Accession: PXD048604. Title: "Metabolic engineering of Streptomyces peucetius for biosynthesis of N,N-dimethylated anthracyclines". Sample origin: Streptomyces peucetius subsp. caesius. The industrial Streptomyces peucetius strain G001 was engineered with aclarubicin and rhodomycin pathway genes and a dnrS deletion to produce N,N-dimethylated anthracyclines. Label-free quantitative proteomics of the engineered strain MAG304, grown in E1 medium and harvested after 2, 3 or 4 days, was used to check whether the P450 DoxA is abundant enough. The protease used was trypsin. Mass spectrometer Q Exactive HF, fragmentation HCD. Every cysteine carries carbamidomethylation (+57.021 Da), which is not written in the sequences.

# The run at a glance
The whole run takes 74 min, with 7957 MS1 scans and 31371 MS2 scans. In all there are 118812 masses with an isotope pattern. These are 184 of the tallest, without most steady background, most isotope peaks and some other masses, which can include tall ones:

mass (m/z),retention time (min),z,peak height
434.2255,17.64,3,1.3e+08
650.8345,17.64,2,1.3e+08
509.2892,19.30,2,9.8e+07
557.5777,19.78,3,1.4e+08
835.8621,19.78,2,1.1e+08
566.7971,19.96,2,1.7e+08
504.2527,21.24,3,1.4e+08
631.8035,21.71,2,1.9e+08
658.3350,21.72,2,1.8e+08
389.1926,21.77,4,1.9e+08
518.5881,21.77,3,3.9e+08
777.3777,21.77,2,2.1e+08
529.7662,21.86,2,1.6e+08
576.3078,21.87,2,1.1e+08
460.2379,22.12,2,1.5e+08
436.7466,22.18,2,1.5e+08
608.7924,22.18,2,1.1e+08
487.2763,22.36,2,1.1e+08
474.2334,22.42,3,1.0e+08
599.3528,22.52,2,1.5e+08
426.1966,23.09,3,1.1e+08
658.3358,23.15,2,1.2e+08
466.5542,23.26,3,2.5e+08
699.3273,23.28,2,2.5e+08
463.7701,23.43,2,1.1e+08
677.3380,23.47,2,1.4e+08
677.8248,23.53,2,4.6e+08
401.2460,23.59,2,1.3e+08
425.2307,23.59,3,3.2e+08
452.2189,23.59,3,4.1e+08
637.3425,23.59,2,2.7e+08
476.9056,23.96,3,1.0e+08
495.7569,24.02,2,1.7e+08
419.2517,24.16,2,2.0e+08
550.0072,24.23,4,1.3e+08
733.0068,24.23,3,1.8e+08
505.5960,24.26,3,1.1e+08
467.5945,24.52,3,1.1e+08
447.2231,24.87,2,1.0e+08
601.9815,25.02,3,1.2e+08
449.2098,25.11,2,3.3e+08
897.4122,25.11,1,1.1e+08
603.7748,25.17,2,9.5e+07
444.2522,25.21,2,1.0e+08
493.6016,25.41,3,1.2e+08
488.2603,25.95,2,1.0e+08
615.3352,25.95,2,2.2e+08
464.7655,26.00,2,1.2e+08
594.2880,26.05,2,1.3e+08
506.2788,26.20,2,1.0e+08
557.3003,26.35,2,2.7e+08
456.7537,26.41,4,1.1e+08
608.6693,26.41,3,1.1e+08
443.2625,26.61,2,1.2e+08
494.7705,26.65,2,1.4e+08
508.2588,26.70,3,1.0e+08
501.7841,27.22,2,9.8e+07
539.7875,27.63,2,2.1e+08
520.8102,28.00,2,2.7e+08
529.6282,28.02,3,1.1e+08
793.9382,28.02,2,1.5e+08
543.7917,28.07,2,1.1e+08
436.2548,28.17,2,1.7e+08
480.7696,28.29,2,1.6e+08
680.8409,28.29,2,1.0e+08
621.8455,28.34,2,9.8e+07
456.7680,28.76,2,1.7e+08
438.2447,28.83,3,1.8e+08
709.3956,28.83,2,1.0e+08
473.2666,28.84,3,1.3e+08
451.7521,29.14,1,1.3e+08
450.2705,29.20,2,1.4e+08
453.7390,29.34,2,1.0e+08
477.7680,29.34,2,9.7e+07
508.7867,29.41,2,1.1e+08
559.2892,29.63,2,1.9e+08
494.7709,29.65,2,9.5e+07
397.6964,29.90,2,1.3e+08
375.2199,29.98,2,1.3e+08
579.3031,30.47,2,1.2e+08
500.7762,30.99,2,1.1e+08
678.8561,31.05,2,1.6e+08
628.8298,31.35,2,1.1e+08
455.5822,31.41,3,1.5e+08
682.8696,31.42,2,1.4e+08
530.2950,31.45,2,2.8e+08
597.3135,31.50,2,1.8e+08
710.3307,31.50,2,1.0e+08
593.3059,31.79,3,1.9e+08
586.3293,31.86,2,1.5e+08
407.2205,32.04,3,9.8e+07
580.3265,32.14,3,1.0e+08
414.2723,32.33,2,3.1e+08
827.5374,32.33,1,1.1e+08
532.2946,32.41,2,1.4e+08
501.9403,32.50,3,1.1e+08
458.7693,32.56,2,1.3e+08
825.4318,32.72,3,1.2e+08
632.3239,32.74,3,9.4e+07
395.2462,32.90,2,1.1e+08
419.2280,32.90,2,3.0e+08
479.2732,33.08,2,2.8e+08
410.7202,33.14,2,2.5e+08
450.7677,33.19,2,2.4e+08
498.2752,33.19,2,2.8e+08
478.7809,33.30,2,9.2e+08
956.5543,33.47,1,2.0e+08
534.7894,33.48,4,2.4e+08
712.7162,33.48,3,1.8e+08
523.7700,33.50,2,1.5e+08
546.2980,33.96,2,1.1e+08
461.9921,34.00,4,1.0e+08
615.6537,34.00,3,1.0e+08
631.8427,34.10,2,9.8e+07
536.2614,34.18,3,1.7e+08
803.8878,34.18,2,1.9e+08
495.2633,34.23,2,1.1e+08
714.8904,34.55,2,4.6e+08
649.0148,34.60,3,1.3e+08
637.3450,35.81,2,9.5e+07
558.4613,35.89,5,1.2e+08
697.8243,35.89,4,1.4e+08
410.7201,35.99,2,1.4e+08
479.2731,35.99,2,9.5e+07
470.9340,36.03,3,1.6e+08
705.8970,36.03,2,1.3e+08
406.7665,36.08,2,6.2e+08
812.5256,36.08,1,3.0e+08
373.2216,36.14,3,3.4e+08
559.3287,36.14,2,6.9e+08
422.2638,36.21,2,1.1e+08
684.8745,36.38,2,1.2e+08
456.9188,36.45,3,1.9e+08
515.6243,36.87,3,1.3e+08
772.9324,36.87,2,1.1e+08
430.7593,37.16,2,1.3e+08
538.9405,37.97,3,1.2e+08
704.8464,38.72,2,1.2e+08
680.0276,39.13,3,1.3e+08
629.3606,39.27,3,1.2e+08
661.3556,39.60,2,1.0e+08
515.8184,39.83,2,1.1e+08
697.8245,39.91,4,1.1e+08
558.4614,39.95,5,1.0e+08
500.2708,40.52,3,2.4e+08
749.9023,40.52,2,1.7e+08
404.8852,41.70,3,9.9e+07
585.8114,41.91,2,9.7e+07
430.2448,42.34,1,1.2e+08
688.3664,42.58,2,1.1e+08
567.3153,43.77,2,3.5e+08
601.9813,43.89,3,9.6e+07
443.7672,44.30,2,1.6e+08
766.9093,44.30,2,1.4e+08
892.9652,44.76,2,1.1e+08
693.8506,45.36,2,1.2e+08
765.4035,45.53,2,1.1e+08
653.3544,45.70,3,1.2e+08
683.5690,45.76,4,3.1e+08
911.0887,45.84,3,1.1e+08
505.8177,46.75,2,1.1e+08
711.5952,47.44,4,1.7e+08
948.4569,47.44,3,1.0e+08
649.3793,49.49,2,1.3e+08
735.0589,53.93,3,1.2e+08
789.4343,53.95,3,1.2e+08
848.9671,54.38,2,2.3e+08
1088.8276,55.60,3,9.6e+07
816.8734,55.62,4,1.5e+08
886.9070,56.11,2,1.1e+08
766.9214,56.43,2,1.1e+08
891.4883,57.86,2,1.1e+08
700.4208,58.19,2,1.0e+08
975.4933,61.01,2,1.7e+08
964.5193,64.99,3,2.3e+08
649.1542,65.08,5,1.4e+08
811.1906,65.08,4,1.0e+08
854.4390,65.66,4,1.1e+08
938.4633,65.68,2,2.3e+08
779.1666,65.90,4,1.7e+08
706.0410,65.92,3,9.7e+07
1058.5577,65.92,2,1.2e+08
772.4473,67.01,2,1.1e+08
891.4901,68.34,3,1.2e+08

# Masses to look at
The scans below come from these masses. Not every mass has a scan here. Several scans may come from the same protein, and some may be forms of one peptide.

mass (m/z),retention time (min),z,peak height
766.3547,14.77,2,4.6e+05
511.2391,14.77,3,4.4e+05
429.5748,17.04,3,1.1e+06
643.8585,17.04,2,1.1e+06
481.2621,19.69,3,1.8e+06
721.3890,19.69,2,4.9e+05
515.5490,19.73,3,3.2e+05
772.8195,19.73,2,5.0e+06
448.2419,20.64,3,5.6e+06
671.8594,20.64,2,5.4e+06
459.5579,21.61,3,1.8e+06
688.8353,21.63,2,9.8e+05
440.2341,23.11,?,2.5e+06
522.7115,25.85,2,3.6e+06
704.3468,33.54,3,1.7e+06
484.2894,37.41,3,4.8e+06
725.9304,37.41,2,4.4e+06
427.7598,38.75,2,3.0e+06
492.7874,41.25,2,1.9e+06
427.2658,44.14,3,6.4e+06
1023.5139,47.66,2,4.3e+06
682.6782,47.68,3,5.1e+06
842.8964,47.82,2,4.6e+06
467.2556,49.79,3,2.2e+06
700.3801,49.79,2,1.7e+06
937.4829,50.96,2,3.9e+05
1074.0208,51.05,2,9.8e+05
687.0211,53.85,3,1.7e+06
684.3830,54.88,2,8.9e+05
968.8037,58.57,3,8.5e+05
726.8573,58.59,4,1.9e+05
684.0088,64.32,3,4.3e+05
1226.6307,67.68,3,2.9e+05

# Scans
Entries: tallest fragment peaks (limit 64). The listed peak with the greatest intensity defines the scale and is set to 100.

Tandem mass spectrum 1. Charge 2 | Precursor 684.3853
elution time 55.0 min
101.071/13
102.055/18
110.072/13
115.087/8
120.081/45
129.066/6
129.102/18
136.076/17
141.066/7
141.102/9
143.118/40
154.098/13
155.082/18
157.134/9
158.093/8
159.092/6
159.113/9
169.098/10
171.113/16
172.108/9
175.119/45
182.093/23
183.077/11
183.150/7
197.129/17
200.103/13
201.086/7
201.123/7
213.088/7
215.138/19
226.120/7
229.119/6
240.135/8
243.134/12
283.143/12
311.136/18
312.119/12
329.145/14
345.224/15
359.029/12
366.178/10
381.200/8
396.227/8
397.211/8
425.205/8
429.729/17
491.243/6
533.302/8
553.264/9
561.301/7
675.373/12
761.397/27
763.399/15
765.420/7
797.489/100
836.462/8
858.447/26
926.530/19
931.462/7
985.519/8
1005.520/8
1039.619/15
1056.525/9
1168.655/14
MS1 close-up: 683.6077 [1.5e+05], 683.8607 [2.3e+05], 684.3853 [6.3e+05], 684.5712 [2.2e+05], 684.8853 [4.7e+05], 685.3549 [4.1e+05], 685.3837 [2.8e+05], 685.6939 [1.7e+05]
Sequence: QAELEPLLEGIR
Reliability: 99%
Could also be: n/a
Assigned peaks:
m/z 175.12: y1
m/z 345.22: y3
m/z 797.49: y7
m/z 926.53: y8
m/z 1039.62: y9
m/z 1168.66: y10
m/z 200.10: b2
m/z 329.15: b3
m/z 158.09: y1-NH3
m/z 182.09: b2-H2O
m/z 183.08: b2-NH3
m/z 311.14: b3-H2O
m/z 312.12: b3-NH3
m/z 425.21: b4-NH3
m/z 553.26: b5-H2O
m/z 763.40: b7-H2O
m/z 1005.52: b9-H2O
m/z 101.07: a1
m/z 172.11: a2
m/z 675.37: precursor-H2O++
m/z 143.12: int(GI-CO)
m/z 171.11: int(GI)
m/z 201.09: int(AE)
m/z 215.14: int(EL-CO)
m/z 243.13: int(EL)
m/z 102.06: immonium E

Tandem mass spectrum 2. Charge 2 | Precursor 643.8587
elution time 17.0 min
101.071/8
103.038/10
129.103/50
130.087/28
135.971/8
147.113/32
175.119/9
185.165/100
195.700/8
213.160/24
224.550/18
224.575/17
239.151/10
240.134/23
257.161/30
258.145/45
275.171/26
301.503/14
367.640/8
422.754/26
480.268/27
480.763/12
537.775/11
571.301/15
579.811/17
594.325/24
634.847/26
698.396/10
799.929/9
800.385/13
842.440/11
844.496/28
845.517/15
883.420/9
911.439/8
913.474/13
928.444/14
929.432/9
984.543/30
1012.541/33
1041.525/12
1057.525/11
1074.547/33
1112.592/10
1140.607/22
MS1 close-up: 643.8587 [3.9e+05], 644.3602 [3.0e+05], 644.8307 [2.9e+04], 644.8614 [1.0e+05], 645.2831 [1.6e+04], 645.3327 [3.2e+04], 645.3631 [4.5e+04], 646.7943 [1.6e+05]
Sequence: VLDDKRDAVQK
Reliability: 99%
Could also be: n/a
Assigned peaks:
m/z 147.11: y1
m/z 275.17: y2
m/z 844.50: y7
m/z 422.75: y7++
m/z 480.27: y8++
m/z 1074.55: y9
m/z 537.78: y9++
m/z 594.33: y10++
m/z 213.16: b2
m/z 571.30: b5
m/z 842.44: b7
m/z 913.47: b8
m/z 1012.54: b9
m/z 1140.61: b10
m/z 129.10: y1-H2O
m/z 130.09: y1-NH3
m/z 257.16: y2-H2O
m/z 258.15: y2-NH3
m/z 698.40: y6-H2O
m/z 1057.53: y9-NH3
m/z 185.17: a2
m/z 984.54: a9
m/z 634.85: precursor-H2O++
m/z 101.07: immonium Q

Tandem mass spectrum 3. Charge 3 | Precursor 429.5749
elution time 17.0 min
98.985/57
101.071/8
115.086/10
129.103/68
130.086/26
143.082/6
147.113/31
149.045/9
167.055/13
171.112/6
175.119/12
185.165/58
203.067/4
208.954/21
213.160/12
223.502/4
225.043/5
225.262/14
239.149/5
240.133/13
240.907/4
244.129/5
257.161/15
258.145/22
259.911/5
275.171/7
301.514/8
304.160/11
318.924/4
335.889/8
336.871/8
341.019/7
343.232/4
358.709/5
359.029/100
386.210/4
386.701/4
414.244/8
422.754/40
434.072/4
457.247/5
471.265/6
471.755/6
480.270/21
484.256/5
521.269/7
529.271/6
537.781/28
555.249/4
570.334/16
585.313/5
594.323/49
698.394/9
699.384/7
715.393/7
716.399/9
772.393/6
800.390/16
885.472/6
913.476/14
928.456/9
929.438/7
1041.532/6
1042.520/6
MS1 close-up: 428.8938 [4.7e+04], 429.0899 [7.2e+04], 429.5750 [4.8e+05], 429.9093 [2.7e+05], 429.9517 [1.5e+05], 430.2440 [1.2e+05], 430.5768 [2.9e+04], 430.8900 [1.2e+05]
The same neutral mass as scan 2, at another charge and at about the same time. Recurring here: scan 2's b2, b8, y1, y2, y7++, y8++, y9++ and y10++.
Sequence: VLDDKRDAVQK
Reliability: 99%
Could also be: n/a
Assigned peaks:
m/z 147.11: y1
m/z 275.17: y2
m/z 716.40: y6
m/z 358.71: y6++
m/z 422.75: y7++
m/z 480.27: y8++
m/z 537.78: y9++
m/z 594.32: y10++
m/z 213.16: b2
m/z 913.48: b8
m/z 129.10: y1-H2O
m/z 130.09: y1-NH3
m/z 257.16: y2-H2O
m/z 258.15: y2-NH3
m/z 698.39: y6-H2O
m/z 699.38: y6-NH3
m/z 414.24: y7-NH3++
m/z 471.27: y8-H2O++
m/z 471.76: y8-NH3++
m/z 529.27: y9-NH3++
m/z 585.31: y10-H2O++
m/z 185.17: a2
m/z 171.11: int(AV)
m/z 244.13: int(DK)
m/z 101.07: immonium Q

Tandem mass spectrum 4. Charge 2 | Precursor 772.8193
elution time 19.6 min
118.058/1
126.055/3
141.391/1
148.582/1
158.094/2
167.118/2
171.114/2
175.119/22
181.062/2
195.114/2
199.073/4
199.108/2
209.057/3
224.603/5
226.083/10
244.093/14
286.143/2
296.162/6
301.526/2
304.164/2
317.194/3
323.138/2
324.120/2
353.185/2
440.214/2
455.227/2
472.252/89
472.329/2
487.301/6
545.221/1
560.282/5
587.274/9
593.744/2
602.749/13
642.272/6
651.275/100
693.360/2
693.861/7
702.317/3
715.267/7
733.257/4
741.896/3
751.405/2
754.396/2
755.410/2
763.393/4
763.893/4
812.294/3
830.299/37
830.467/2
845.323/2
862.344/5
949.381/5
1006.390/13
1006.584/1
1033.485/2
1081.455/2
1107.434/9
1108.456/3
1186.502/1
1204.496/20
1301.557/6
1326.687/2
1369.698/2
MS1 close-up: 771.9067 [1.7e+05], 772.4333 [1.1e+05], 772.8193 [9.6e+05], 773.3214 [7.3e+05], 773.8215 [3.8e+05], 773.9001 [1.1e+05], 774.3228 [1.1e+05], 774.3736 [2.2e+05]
Sequence: ENPPTGSCDDPAER
Reliability: 99%
Could also be: n/a
Assigned peaks:
m/z 175.12: y1
m/z 304.16: y2
m/z 472.25: y4
m/z 587.27: y5
m/z 702.32: y6
m/z 862.34: y7
m/z 949.38: y8
m/z 1006.39: y9
m/z 1107.43: y10
m/z 1204.50: y11
m/z 602.75: y11++
m/z 1301.56: y12
m/z 651.28: y12++
m/z 244.09: b2
m/z 158.09: y1-NH3
m/z 455.23: y4-NH3
m/z 845.32: y7-NH3
m/z 545.22: y10-H2O++
m/z 1186.50: y11-H2O
m/z 593.74: y11-H2O++
m/z 642.27: y12-H2O++
m/z 226.08: b2-H2O
m/z 323.14: b3-H2O
m/z 324.12: b3-NH3
m/z 167.12: int(PP-CO)
m/z 171.11: int(PT-CO)
m/z 195.11: int(PP)
m/z 199.11: int(PT)
m/z 296.16: int(PPT)
m/z 353.19: int(PPTG)
m/z 440.21: int(PPTGS)

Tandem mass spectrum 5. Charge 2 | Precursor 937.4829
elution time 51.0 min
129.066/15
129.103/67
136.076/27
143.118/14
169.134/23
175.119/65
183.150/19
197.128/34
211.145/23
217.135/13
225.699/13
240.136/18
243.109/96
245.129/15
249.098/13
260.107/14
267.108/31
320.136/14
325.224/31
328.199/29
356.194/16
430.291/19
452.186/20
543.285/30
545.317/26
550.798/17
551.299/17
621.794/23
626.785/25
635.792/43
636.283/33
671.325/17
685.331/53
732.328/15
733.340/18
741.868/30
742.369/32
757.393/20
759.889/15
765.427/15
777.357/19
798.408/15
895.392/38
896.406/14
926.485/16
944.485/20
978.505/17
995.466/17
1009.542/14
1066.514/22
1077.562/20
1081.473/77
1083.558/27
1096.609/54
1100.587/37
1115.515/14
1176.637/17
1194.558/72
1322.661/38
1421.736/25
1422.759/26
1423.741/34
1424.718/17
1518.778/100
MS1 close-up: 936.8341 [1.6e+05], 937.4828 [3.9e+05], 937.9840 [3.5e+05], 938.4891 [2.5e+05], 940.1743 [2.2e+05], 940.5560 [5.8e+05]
Sequence: AGNLPVKLWYSGSYYR
Reliability: 99%
Could also be: n/a
Assigned peaks:
m/z 175.12: y1
m/z 732.33: y6
m/z 895.39: y7
m/z 1081.47: y8
m/z 1194.56: y9
m/z 1322.66: y10
m/z 1421.74: y11
m/z 1518.78: y12
m/z 759.89: y12++
m/z 129.07: b2
m/z 243.11: b3
m/z 356.19: b4
m/z 328.20: a4
m/z 325.22: int(PVK)
m/z 136.08: immonium Y

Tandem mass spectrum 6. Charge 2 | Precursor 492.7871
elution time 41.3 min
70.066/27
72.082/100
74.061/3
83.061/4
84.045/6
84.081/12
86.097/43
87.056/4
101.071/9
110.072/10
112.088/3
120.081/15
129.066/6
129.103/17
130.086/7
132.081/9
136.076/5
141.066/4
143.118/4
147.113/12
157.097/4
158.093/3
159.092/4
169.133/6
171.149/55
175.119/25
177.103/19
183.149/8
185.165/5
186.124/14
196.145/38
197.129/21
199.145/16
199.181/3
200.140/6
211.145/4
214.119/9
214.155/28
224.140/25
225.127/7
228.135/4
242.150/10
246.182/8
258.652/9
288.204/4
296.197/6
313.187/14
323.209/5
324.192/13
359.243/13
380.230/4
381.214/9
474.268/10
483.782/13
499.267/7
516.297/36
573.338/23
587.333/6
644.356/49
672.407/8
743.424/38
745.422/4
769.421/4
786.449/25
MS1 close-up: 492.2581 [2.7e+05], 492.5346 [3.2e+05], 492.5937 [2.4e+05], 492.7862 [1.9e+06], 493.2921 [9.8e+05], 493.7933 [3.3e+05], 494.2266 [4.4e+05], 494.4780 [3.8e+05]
Sequence: QLVGAPMLR
Reliability: 99%
Could also be: n/a
Assigned peaks:
m/z 175.12: y1
m/z 288.20: y2
m/z 516.30: y4
m/z 258.65: y4++
m/z 587.33: y5
m/z 644.36: y6
m/z 743.42: y7
m/z 242.15: b2
m/z 158.09: y1-NH3
m/z 499.27: y4-NH3
m/z 224.14: b2-H2O
m/z 225.13: b2-NH3
m/z 323.21: b3-H2O
m/z 324.19: b3-NH3
m/z 380.23: b4-H2O
m/z 381.21: b4-NH3
m/z 101.07: a1
m/z 214.16: a2
m/z 483.78: precursor-H2O++
m/z 129.07: int(GA)
m/z 129.10: int(VG-CO)
m/z 157.10: int(VG)
m/z 228.14: int(VGA)
m/z 70.07: immonium P
m/z 72.08: immonium V
m/z 84.05: immonium Q-NH3
m/z 86.10: immonium L/I
m/z 112.09: immonium R-NH3

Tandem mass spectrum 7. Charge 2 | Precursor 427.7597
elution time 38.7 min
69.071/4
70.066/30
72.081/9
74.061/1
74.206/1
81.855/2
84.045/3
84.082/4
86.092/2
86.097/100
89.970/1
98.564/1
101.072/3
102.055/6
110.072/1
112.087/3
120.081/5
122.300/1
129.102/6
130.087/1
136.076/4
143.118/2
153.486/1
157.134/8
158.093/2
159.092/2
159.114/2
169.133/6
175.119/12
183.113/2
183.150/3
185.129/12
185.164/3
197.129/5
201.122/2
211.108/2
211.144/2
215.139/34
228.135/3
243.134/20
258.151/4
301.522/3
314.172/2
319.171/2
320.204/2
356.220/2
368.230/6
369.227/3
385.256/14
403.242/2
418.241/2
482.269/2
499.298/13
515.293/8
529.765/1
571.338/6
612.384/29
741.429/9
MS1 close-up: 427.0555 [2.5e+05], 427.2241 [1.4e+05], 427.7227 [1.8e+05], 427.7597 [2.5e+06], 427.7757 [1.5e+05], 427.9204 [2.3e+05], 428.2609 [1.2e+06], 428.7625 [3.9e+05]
Sequence: IEINPLR
Reliability: 98%
Could also be: n/a
Assigned peaks:
m/z 175.12: y1
m/z 385.26: y3
m/z 499.30: y4
m/z 612.38: y5
m/z 741.43: y6
m/z 243.13: b2
m/z 356.22: b3
m/z 158.09: y1-NH3
m/z 368.23: y3-NH3
m/z 482.27: y4-NH3
m/z 215.14: a2
m/z 183.15: int(PL-CO)
m/z 211.14: int(PL)
m/z 228.14: int(IN)
m/z 70.07: immonium P
m/z 84.05: immonium E-H2O
m/z 86.10: immonium L/I
m/z 102.06: immonium E
m/z 112.09: immonium R-NH3
Looks chimeric with: VRFPAPVPVGSR, charge 3, m/z 427.92; its peaks: y3 319.17, y4 418.24, y5 515.29, b5 571.34

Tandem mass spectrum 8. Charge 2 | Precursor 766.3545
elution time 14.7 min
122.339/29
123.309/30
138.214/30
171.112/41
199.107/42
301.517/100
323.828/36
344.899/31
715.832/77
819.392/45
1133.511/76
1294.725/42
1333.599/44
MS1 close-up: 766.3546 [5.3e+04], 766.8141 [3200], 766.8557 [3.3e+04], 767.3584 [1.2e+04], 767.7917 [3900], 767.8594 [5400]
Sequence: TPAEGEQSNEDKAR
Reliability: 90%
Could also be: n/a
Assigned peaks:
m/z 819.39: y7
m/z 1133.51: y10
m/z 1333.60: y12
m/z 715.83: y13++
m/z 199.11: b2
m/z 171.11: a2

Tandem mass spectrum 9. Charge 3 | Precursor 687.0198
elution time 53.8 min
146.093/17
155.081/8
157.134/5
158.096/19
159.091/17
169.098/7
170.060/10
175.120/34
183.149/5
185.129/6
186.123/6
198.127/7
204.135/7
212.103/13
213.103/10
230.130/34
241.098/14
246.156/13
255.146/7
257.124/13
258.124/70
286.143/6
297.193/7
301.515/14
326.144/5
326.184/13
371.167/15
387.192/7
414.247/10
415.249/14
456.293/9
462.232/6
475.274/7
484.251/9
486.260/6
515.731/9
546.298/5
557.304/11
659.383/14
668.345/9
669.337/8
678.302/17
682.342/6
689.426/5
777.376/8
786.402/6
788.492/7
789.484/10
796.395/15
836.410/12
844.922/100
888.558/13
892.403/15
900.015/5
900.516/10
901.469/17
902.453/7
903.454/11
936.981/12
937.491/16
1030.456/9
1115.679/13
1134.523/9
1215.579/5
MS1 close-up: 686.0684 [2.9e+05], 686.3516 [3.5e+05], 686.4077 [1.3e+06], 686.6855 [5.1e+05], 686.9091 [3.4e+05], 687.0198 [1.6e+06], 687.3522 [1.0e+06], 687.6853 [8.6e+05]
Sequence: WALPGGFVRGDEDLASAAAR
Reliability: 99%
Could also be: n/a
Assigned peaks:
m/z 175.12: y1
m/z 246.16: y2
m/z 546.30: y6
m/z 659.38: y7
m/z 903.45: y9
m/z 796.40: y16++
m/z 844.92: y17++
m/z 901.47: y18++
m/z 936.98: y19++
m/z 258.12: b2
m/z 836.41: b16++
m/z 230.13: a2
m/z 155.08: int(PG)
m/z 157.13: int(AL-CO)
m/z 185.13: int(AL)
m/z 212.10: int(PGG)
m/z 159.09: immonium W
m/z 937.49: y19++ isotope

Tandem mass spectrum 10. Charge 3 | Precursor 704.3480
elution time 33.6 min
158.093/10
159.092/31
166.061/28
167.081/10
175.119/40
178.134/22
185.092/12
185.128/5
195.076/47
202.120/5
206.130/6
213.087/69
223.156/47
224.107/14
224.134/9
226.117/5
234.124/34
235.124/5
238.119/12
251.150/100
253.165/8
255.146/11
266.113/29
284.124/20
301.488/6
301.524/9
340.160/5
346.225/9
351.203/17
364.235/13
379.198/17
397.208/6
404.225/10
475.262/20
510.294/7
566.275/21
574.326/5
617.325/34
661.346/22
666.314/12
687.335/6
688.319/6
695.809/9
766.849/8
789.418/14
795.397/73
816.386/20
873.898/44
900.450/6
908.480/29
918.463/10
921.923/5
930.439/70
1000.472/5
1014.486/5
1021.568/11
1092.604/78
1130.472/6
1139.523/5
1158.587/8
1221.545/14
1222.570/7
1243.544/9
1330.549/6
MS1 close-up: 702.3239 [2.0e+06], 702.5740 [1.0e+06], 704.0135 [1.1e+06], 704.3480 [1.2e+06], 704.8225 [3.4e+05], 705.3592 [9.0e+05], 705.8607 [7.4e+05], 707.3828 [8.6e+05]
Sequence: LHIDVNATDRDQDAELER isolated at M+1
Reliability: 90%
Could also be: n/a
Assigned peaks:
m/z 175.12: y1
m/z 617.33: y5
m/z 566.28: y9++
m/z 766.85: y13++
m/z 816.39: y14++
m/z 873.90: y15++
m/z 930.44: y16++
m/z 666.31: y17+++
m/z 251.15: b2
m/z 364.24: b3
m/z 158.09: y1-NH3
m/z 921.92: y16-NH3++
m/z 346.23: b3-H2O
m/z 223.16: a2

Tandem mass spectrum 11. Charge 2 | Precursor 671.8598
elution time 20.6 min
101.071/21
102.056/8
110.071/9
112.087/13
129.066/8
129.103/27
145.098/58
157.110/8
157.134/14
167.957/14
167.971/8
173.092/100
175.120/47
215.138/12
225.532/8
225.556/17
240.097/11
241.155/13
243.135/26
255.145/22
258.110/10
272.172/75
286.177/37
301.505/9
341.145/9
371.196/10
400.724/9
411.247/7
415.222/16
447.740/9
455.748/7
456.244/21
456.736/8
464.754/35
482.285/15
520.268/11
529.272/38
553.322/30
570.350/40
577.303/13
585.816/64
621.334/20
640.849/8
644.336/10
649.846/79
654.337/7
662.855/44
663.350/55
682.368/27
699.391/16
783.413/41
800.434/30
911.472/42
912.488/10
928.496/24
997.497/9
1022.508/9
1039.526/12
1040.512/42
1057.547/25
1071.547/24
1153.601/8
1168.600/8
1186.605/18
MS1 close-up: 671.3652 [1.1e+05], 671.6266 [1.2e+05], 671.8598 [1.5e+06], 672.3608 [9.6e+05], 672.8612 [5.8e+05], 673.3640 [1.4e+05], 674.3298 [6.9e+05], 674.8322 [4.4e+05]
Sequence: TAIEQTEAARPR
Reliability: 99%
Could also be: n/a
Assigned peaks:
m/z 175.12: y1
m/z 272.17: y2
m/z 570.35: y5
m/z 699.39: y6
m/z 800.43: y7
m/z 400.72: y7++
m/z 928.50: y8
m/z 464.75: y8++
m/z 1057.55: y9
m/z 529.27: y9++
m/z 585.82: y10++
m/z 621.33: y11++
m/z 173.09: b2
m/z 286.18: b3
m/z 415.22: b4
m/z 644.34: b6
m/z 1071.55: b10
m/z 1168.60: b11
m/z 157.11: y1-H2O
m/z 255.15: y2-NH3
m/z 411.25: y3-NH3
m/z 482.29: y4-NH3
m/z 553.32: y5-NH3
m/z 682.37: y6-NH3
m/z 783.41: y7-NH3
m/z 911.47: y8-NH3
m/z 455.75: y8-H2O++
m/z 456.24: y8-NH3++
m/z 1039.53: y9-H2O
m/z 1040.51: y9-NH3
m/z 520.27: y9-H2O++
m/z 1153.60: y10-NH3
m/z 577.30: y10-NH3++
m/z 145.10: a2
m/z 662.86: precursor-H2O++
m/z 663.35: precursor-NH3++
m/z 215.14: int(IE-CO)
m/z 240.10: int(EQ-H2O)
m/z 243.14: int(IE)
m/z 258.11: int(EQ)
m/z 371.20: int(IEQ)
m/z 101.07: immonium Q
m/z 102.06: immonium E
m/z 112.09: immonium R-NH3

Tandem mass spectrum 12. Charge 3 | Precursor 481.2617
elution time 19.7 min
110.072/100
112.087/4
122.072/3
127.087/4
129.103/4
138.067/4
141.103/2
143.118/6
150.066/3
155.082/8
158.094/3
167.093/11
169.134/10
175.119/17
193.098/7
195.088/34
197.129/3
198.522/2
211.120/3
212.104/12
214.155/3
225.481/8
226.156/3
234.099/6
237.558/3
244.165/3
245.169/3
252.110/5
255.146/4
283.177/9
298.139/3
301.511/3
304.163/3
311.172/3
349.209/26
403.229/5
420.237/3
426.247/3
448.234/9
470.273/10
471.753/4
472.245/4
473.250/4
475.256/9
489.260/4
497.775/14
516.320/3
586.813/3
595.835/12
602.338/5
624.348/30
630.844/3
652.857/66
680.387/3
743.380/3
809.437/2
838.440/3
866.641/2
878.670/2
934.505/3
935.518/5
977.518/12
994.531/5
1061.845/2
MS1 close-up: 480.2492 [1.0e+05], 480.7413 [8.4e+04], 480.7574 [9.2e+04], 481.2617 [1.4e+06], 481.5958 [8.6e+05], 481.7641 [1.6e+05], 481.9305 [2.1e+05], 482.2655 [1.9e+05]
Sequence: HGGPVPAEARPTPR
Reliability: 99%
Could also be: n/a
Assigned peaks:
m/z 175.12: y1
m/z 470.27: y4
m/z 349.21: y6++
m/z 497.78: y9++
m/z 595.84: y11++
m/z 624.35: y12++
m/z 652.86: y13++
m/z 195.09: b2
m/z 252.11: b3
m/z 448.23: b5
m/z 158.09: y1-NH3
m/z 255.15: y2-NH3
m/z 680.39: y6-NH3
m/z 977.52: y9-NH3
m/z 489.26: y9-NH3++
m/z 234.10: b3-H2O
m/z 167.09: a2
m/z 420.24: a5
m/z 475.26: precursor-H2O+++
m/z 127.09: int(GP-CO)
m/z 155.08: int(GP)
m/z 169.13: int(PV-CO)
m/z 197.13: int(PV)
m/z 212.10: int(GGP)
m/z 298.14: int(PAE)
m/z 311.17: int(GGPV)
m/z 426.25: int(ARPT)
m/z 110.07: immonium H
m/z 112.09: immonium R-NH3

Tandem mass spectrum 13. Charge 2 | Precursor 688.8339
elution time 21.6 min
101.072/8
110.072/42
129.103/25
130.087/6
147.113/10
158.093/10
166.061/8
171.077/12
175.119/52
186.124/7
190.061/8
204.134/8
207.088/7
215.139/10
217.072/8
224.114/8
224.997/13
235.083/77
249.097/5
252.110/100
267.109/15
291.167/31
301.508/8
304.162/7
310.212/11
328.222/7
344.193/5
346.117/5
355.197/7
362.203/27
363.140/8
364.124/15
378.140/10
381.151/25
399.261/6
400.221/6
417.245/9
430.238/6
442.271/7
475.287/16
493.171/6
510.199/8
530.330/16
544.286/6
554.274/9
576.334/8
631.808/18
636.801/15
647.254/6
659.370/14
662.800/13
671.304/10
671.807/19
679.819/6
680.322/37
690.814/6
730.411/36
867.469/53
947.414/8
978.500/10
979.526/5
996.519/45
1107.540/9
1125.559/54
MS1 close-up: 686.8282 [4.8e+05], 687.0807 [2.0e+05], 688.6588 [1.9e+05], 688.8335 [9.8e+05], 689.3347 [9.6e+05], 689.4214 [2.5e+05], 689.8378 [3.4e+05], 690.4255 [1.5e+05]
Sequence: NHEEHAEILER
Reliability: 99%
Could also be: n/a
Assigned peaks:
m/z 175.12: y1
m/z 304.16: y2
m/z 417.25: y3
m/z 530.33: y4
m/z 659.37: y5
m/z 730.41: y6
m/z 867.47: y7
m/z 996.52: y8
m/z 1125.56: y9
m/z 631.81: y10++
m/z 252.11: b2
m/z 381.15: b3
m/z 510.20: b4
m/z 647.25: b5
m/z 158.09: y1-NH3
m/z 400.22: y3-NH3
m/z 978.50: y8-H2O
m/z 1107.54: y9-H2O
m/z 554.27: y9-H2O++
m/z 235.08: b2-NH3
m/z 363.14: b3-H2O
m/z 364.12: b3-NH3
m/z 493.17: b4-NH3
m/z 224.11: a2
m/z 679.82: precursor-H2O++
m/z 680.32: precursor-NH3++
m/z 249.10: int(HE-H2O)
m/z 267.11: int(HE)
m/z 110.07: immonium H

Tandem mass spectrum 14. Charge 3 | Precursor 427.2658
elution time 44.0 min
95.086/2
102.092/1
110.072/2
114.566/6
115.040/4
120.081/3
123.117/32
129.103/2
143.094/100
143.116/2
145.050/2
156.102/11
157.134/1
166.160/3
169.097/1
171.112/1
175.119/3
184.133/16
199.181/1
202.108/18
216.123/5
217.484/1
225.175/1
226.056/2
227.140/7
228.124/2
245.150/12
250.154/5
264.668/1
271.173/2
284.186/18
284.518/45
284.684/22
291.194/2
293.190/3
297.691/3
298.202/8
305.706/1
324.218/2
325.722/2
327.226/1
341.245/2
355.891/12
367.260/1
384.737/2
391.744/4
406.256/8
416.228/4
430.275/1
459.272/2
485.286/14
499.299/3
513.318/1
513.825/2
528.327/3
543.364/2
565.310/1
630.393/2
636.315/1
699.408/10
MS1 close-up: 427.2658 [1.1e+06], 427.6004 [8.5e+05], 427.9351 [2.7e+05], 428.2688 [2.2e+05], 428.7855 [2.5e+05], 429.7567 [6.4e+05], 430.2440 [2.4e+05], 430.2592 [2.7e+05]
Sequence: no reliable match

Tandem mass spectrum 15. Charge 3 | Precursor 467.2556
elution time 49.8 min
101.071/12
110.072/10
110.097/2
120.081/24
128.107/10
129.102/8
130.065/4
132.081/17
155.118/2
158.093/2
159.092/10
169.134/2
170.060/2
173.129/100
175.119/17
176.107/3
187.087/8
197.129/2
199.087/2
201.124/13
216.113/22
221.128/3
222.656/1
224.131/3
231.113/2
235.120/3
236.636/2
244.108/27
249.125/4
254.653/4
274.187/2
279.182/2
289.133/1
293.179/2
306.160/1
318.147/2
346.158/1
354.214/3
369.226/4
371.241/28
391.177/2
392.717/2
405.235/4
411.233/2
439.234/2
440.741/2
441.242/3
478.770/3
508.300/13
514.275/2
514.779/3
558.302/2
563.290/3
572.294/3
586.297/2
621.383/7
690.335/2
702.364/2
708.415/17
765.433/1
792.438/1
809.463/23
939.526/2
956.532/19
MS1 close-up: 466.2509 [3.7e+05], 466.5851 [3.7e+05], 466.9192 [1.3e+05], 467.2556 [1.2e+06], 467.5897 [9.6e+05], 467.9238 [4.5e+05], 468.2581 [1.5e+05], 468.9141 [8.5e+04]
Sequence: TVGWFTSLHPVR
Reliability: 99%
Could also be: n/a
Assigned peaks:
m/z 175.12: y1
m/z 274.19: y2
m/z 371.24: y3
m/z 508.30: y4
m/z 254.65: y4++
m/z 621.38: y5
m/z 708.42: y6
m/z 809.46: y7
m/z 405.24: y7++
m/z 956.53: y8
m/z 478.77: y8++
m/z 201.12: b2
m/z 158.09: y1-NH3
m/z 354.21: y3-NH3
m/z 792.44: y7-NH3
m/z 563.29: y9-NH3++
m/z 173.13: a2
m/z 169.13: int(PV-CO)
m/z 197.13: int(PV)
m/z 216.11: int(GW-CO)
m/z 221.13: int(FT-CO)
m/z 231.11: int(FT-H2O)
m/z 235.12: int(HP)
m/z 244.11: int(GW)
m/z 249.13: int(FT)
m/z 391.18: int(GWF)
m/z 439.23: int(TSLH)
m/z 110.07: immonium H
m/z 120.08: immonium F
m/z 159.09: immonium W

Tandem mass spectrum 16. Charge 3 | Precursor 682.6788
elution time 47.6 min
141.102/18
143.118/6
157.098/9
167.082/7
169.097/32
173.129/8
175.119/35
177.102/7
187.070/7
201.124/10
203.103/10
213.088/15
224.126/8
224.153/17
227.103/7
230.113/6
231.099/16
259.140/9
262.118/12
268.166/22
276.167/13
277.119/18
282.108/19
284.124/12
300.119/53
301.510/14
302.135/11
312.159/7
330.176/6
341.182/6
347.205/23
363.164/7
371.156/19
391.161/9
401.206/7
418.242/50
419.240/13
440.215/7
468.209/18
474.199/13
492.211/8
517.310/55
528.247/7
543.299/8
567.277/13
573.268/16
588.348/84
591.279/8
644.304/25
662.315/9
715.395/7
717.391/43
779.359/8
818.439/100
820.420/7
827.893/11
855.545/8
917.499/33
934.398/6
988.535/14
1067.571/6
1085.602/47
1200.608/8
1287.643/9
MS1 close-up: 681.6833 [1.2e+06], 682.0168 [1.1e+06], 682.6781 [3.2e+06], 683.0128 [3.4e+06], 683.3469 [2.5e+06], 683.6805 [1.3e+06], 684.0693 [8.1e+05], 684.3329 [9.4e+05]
Sequence: GGFETVAPSDPAVTEAVAATR
Reliability: 99%
Could also be: n/a
Assigned peaks:
m/z 175.12: y1
m/z 276.17: y2
m/z 347.21: y3
m/z 418.24: y4
m/z 517.31: y5
m/z 588.35: y6
m/z 717.39: y7
m/z 818.44: y8
m/z 917.50: y9
m/z 988.54: y10
m/z 1085.60: y11
m/z 543.30: y11++
m/z 262.12: b3
m/z 391.16: b4
m/z 492.21: b5
m/z 591.28: b6
m/z 662.32: b7
m/z 259.14: y2-NH3
m/z 330.18: y3-NH3
m/z 401.21: y8-NH3++
m/z 474.20: b5-H2O
m/z 573.27: b6-H2O
m/z 644.30: b7-H2O
m/z 363.16: a4
m/z 141.10: int(AP-CO)
m/z 169.10: int(AP)
m/z 173.13: int(TV-CO)
m/z 201.12: int(TV)
m/z 203.10: int(ET-CO)
m/z 213.09: int(DP)
m/z 231.10: int(ET)
m/z 268.17: int(VAP)
m/z 277.12: int(FE)
m/z 282.11: int(PSD-H2O)
m/z 284.12: int(DPA)
m/z 300.12: int(PSD)
m/z 302.14: int(TEA)
m/z 371.16: int(APSD)
m/z 468.21: int(PSDPA)
m/z 567.28: int(PSDPAV)

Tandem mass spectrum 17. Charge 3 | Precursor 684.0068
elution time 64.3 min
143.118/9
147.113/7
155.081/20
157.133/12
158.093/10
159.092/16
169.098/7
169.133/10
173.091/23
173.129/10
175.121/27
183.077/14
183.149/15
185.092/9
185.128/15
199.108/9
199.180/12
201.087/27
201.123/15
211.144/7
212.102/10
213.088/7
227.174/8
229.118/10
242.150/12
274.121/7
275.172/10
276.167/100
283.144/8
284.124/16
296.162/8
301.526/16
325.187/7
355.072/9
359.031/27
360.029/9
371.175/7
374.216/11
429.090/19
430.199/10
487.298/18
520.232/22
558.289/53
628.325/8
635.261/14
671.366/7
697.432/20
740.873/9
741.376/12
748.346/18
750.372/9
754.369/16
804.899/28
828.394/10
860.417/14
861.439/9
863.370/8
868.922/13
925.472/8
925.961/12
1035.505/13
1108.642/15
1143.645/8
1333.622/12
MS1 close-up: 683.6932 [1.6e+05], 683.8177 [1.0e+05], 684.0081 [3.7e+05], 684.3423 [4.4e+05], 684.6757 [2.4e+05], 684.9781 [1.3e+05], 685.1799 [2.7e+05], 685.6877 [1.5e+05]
Sequence: EALQTFLRDLDLDEDTR
Reliability: 99%
Could also be: n/a
Assigned peaks:
m/z 175.12: y1
m/z 276.17: y2
m/z 520.23: y4
m/z 635.26: y5
m/z 748.35: y6
m/z 863.37: y7
m/z 754.37: y12++
m/z 804.90: y13++
m/z 868.92: y14++
m/z 925.47: y15++
m/z 201.09: b2
m/z 158.09: y1-NH3
m/z 860.42: y14-NH3++
m/z 183.08: b2-H2O
m/z 296.16: b3-H2O
m/z 173.09: a2

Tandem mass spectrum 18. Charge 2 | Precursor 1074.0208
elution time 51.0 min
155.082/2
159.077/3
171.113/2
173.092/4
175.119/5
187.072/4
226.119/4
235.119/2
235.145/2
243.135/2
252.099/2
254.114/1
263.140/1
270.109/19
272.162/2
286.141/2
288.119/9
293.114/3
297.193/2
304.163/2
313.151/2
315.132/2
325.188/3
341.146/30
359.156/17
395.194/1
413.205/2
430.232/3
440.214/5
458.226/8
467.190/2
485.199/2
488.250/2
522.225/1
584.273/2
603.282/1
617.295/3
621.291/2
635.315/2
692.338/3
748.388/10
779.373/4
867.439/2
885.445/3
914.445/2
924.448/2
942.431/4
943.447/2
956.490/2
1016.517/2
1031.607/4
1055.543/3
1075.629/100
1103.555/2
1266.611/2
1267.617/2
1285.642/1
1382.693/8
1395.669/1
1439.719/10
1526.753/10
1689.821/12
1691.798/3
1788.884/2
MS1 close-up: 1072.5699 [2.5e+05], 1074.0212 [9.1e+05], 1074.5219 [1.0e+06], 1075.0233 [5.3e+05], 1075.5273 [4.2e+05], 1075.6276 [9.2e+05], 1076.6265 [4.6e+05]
Sequence: DATAVYSGPTEVAHPGAVYEI
Reliability: 99%
Could also be: n/a
Assigned peaks:
m/z 748.39: y7
m/z 885.45: y8
m/z 956.49: y9
m/z 1055.54: y10
m/z 1285.64: y12
m/z 1382.69: y13
m/z 1439.72: y14
m/z 1526.75: y15
m/z 1689.82: y16
m/z 1788.88: y17
m/z 187.07: b2
m/z 288.12: b3
m/z 359.16: b4
m/z 458.23: b5
m/z 621.29: b6
m/z 243.14: y2-H2O
m/z 867.44: y8-H2O
m/z 270.11: b3-H2O
m/z 341.15: b4-H2O
m/z 440.21: b5-H2O
m/z 603.28: b6-H2O
m/z 159.08: a2
m/z 430.23: a5
m/z 155.08: int(GP)
m/z 171.11: int(AV)
m/z 173.09: int(AT)
m/z 226.12: int(PGA)
m/z 235.12: int(HP)
m/z 235.15: int(VY-CO)
m/z 263.14: int(VY)
m/z 272.16: int(TAV)
m/z 293.11: int(YE)
m/z 325.19: int(PGAV)
m/z 488.25: int(PGAVY)
m/z 617.30: int(PGAVYE)
m/z 635.32: int(PTEVAH)

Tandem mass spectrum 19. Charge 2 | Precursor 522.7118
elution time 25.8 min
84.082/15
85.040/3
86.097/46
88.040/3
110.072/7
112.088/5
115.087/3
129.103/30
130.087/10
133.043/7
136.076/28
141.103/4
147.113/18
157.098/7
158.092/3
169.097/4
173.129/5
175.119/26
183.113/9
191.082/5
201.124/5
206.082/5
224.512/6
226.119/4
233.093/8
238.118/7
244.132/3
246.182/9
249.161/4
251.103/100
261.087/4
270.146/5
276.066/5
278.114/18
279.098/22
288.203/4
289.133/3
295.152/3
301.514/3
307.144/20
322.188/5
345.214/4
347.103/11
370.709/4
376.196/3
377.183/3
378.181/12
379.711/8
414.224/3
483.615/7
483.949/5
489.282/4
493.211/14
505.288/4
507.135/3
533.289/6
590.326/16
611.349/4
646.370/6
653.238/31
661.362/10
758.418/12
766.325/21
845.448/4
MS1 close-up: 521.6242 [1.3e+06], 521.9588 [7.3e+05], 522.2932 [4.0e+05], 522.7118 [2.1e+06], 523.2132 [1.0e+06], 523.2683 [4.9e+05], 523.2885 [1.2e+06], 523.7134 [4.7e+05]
Sequence: DYLCDACK
Reliability: 99%
Could also be: n/a
Assigned peaks:
m/z 147.11: y1
m/z 307.14: y2
m/z 378.18: y3
m/z 493.21: y4
m/z 653.24: y5
m/z 766.33: y6
m/z 279.10: b2
m/z 129.10: y1-H2O
m/z 130.09: y1-NH3
m/z 289.13: y2-H2O
m/z 261.09: b2-H2O
m/z 88.04: a1
m/z 251.10: a2
m/z 276.07: int(CD)
m/z 347.10: int(CDA)
m/z 507.14: int(CDAC)
m/z 84.08: immonium K-NH3
m/z 86.10: immonium L/I
m/z 133.04: immonium C(cam)
m/z 136.08: immonium Y

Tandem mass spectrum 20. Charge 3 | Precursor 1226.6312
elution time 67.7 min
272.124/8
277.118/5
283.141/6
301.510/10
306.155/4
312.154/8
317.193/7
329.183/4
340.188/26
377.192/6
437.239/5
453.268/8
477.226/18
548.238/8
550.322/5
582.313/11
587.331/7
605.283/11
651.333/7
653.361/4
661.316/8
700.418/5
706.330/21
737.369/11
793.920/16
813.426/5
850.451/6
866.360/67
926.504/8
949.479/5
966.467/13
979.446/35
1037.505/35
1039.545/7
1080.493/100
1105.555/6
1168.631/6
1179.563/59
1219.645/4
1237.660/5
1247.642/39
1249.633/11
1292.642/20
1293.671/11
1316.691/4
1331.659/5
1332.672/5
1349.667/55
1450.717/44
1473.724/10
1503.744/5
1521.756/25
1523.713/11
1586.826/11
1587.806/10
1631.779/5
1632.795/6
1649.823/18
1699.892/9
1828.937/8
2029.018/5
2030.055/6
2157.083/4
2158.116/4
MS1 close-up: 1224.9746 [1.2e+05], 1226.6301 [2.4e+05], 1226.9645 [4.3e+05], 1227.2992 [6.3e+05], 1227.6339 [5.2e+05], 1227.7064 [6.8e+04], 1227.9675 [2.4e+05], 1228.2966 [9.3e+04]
Sequence: AAEFELPHAAPLPELIESIQATGLVTLCTQCAAR
Reliability: 99%
Could also be: n/a
Assigned peaks:
m/z 317.19: y3
m/z 477.23: y4
m/z 605.28: y5
m/z 706.33: y6
m/z 866.36: y7
m/z 979.45: y8
m/z 1080.49: y9
m/z 1179.56: y10
m/z 1292.64: y11
m/z 1349.67: y12
m/z 1450.72: y13
m/z 1521.76: y14
m/z 1649.82: y15
m/z 272.12: b3
m/z 548.24: b5
m/z 661.32: b6
m/z 966.47: b9
m/z 1037.51: b10
m/z 1247.64: b12
m/z 1473.72: b14
m/z 737.37: b14++
m/z 1586.83: b15
m/z 793.92: b15++
m/z 1699.89: b16
m/z 850.45: b16++
m/z 1828.94: b17
m/z 1331.66: y12-H2O
m/z 1503.74: y14-H2O
m/z 1631.78: y15-H2O
m/z 1632.80: y15-NH3
m/z 949.48: b18-H2O++
m/z 1219.65: a12
m/z 277.12: int(EF)
m/z 306.16: int(PHA)
m/z 329.18: int(SIQ)
m/z 340.19: int(ELP)
m/z 377.19: int(PHAA)
m/z 437.24: int(PLPE)
m/z 453.27: int(LPEL)
m/z 550.32: int(PLPEL)
m/z 582.31: int(PELIE)
m/z 587.33: int(PHAAPL)
m/z 1332.67: y12-H2O isotope

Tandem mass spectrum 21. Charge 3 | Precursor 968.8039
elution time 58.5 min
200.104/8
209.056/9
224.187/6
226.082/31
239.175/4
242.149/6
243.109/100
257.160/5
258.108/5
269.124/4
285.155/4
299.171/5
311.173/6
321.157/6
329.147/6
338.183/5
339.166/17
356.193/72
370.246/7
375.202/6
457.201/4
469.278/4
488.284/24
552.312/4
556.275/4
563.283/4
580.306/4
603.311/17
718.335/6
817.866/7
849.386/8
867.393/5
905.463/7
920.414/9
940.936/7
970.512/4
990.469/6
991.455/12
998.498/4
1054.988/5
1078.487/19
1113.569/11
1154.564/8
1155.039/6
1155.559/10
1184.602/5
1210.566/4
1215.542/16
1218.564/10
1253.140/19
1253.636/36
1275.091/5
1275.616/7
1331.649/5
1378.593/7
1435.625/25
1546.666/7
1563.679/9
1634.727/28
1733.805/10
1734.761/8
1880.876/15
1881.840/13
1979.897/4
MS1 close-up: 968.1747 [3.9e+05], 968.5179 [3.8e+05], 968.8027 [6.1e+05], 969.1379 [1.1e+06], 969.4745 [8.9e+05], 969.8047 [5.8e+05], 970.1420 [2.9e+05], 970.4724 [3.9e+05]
Sequence: NQLLGAAQEVFVAQGYHSAAMDDIAER
Reliability: 99%
Could also be: n/a
Assigned peaks:
m/z 375.20: y3
m/z 488.28: y4
m/z 603.31: y5
m/z 718.34: y6
m/z 849.39: y7
m/z 920.41: y8
m/z 991.46: y9
m/z 1078.49: y10
m/z 1215.54: y11
m/z 1378.59: y12
m/z 1435.63: y13
m/z 1563.68: y14
m/z 1634.73: y15
m/z 817.87: y15++
m/z 1733.81: y16
m/z 867.39: y16++
m/z 1880.88: y17
m/z 940.94: y17++
m/z 990.47: y18++
m/z 1054.99: y19++
m/z 1218.56: y23++
m/z 1331.65: y25++
m/z 243.11: b2
m/z 356.19: b3
m/z 469.28: b4
m/z 1546.67: y14-NH3
m/z 226.08: b2-NH3
m/z 338.18: b3-H2O
m/z 339.17: b3-NH3
m/z 580.31: b6-NH3
m/z 1253.64: b12-NH3
m/z 905.46: b17-NH3++
m/z 200.10: int(AQ)
m/z 242.15: int(QL)
m/z 258.11: int(QE)
m/z 299.17: int(VAQ)
m/z 329.15: int(AQE)

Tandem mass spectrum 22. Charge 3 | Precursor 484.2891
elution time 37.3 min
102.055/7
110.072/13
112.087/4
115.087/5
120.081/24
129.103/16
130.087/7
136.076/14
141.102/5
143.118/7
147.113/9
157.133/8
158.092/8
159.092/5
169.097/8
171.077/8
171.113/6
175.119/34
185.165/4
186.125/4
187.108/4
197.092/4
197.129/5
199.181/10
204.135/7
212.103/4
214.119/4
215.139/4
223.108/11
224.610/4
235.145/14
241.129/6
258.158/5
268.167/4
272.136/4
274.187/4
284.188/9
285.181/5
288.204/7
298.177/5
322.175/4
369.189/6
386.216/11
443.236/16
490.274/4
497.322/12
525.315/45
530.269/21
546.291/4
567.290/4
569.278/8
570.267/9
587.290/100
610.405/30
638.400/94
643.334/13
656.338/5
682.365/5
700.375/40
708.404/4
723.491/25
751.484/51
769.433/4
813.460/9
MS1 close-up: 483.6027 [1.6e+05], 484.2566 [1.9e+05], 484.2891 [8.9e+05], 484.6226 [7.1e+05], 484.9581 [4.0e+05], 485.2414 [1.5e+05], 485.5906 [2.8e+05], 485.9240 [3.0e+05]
Sequence: TRPAVIILGSGPNR
Reliability: 99%
Could also be: n/a
Assigned peaks:
m/z 175.12: y1
m/z 386.22: y3
m/z 443.24: y4
m/z 530.27: y5
m/z 587.29: y6
m/z 700.38: y7
m/z 813.46: y8
m/z 258.16: b2
m/z 525.32: b5
m/z 638.40: b6
m/z 751.48: b7
m/z 158.09: y1-NH3
m/z 272.14: y2-NH3
m/z 369.19: y3-NH3
m/z 569.28: y6-H2O
m/z 570.27: y6-NH3
m/z 682.37: y7-H2O
m/z 241.13: b2-NH3
m/z 497.32: a5
m/z 610.41: a6
m/z 723.49: a7
m/z 141.10: int(PA-CO)
m/z 143.12: int(AV-CO)
m/z 169.10: int(PA)
m/z 171.11: int(AV)
m/z 212.10: int(PN)
m/z 268.17: int(PAV)
m/z 112.09: immonium R-NH3

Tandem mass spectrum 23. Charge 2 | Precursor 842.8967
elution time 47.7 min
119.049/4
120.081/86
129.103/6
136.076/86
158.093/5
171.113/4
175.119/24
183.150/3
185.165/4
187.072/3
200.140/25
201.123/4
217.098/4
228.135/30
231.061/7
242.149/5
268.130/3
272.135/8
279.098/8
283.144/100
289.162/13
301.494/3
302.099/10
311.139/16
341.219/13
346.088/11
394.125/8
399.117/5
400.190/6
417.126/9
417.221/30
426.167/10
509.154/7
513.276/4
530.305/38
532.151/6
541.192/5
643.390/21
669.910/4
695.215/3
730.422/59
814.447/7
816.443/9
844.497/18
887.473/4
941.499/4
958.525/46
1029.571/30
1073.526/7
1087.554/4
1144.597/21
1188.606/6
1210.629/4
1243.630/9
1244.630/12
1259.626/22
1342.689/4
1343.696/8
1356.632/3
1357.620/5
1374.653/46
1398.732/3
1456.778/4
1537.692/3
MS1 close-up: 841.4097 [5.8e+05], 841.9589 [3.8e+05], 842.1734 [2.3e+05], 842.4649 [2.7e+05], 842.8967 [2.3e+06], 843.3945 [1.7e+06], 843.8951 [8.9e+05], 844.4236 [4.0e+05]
Sequence: no reliable match

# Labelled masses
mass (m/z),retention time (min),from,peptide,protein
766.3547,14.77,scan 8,TPAEGEQSNEDKAR,-
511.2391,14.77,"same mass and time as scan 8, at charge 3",TPAEGEQSNEDKAR,-
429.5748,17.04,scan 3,VLDDKRDAVQK,hisS
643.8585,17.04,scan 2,VLDDKRDAVQK,hisS
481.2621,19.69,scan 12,HGGPVPAEARPTPR,-
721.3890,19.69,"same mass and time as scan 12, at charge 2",HGGPVPAEARPTPR,-
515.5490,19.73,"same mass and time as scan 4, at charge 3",ENPPTGSCDDPAER,-
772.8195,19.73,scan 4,ENPPTGSCDDPAER,-
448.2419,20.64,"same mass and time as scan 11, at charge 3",TAIEQTEAARPR,TetR/AcrR family transcriptional regulator (A0ABY6IBK4)
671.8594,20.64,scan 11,TAIEQTEAARPR,TetR/AcrR family transcriptional regulator (A0ABY6IBK4)
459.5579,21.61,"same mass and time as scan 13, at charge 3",NHEEHAEILER,-
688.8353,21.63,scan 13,NHEEHAEILER,-
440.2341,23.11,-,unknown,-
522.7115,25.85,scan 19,DYLCDACK,hisS
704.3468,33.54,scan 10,LHIDVNATDRDQDAELER isolated at M+1,-
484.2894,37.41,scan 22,TRPAVIILGSGPNR,-
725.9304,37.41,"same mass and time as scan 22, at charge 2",TRPAVIILGSGPNR,-
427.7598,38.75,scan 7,IEINPLR,hisS
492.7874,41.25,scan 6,QLVGAPMLR,hisS
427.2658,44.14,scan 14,unknown,-
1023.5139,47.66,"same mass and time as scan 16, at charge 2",GGFETVAPSDPAVTEAVAATR,-
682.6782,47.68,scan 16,GGFETVAPSDPAVTEAVAATR,-
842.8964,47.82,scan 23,unknown,-
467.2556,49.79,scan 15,TVGWFTSLHPVR,-
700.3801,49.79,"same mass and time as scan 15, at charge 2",TVGWFTSLHPVR,-
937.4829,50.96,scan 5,AGNLPVKLWYSGSYYR,hisS
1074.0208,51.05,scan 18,DATAVYSGPTEVAHPGAVYEI,-
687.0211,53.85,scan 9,WALPGGFVRGDEDLASAAAR,-
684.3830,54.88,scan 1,QAELEPLLEGIR,-
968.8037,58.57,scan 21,NQLLGAAQEVFVAQGYHSAAMDDIAER,TetR/AcrR family transcriptional regulator (A0ABY6IBK4)
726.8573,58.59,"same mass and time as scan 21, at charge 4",NQLLGAAQEVFVAQGYHSAAMDDIAER,TetR/AcrR family transcriptional regulator (A0ABY6IBK4)
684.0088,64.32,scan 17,EALQTFLRDLDLDEDTR,hisS
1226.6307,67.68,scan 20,AAEFELPHAAPLPELIESIQATGLVTLCTQCAAR,-

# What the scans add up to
- Scans 2, 3, 5, 6, 7, 17 and 19: 6 peptides of Histidine--tRNA ligase (hisS, A0ABY6I290). These scans cover residues 99-114, 179-195 and 198-232 of its 420 residues.
- Scans 11 and 21: 2 peptides of TetR/AcrR family transcriptional regulator (OGH68_24145, A0ABY6IBK4). These scans cover residues 2-13 and 24-50 of its 214 residues.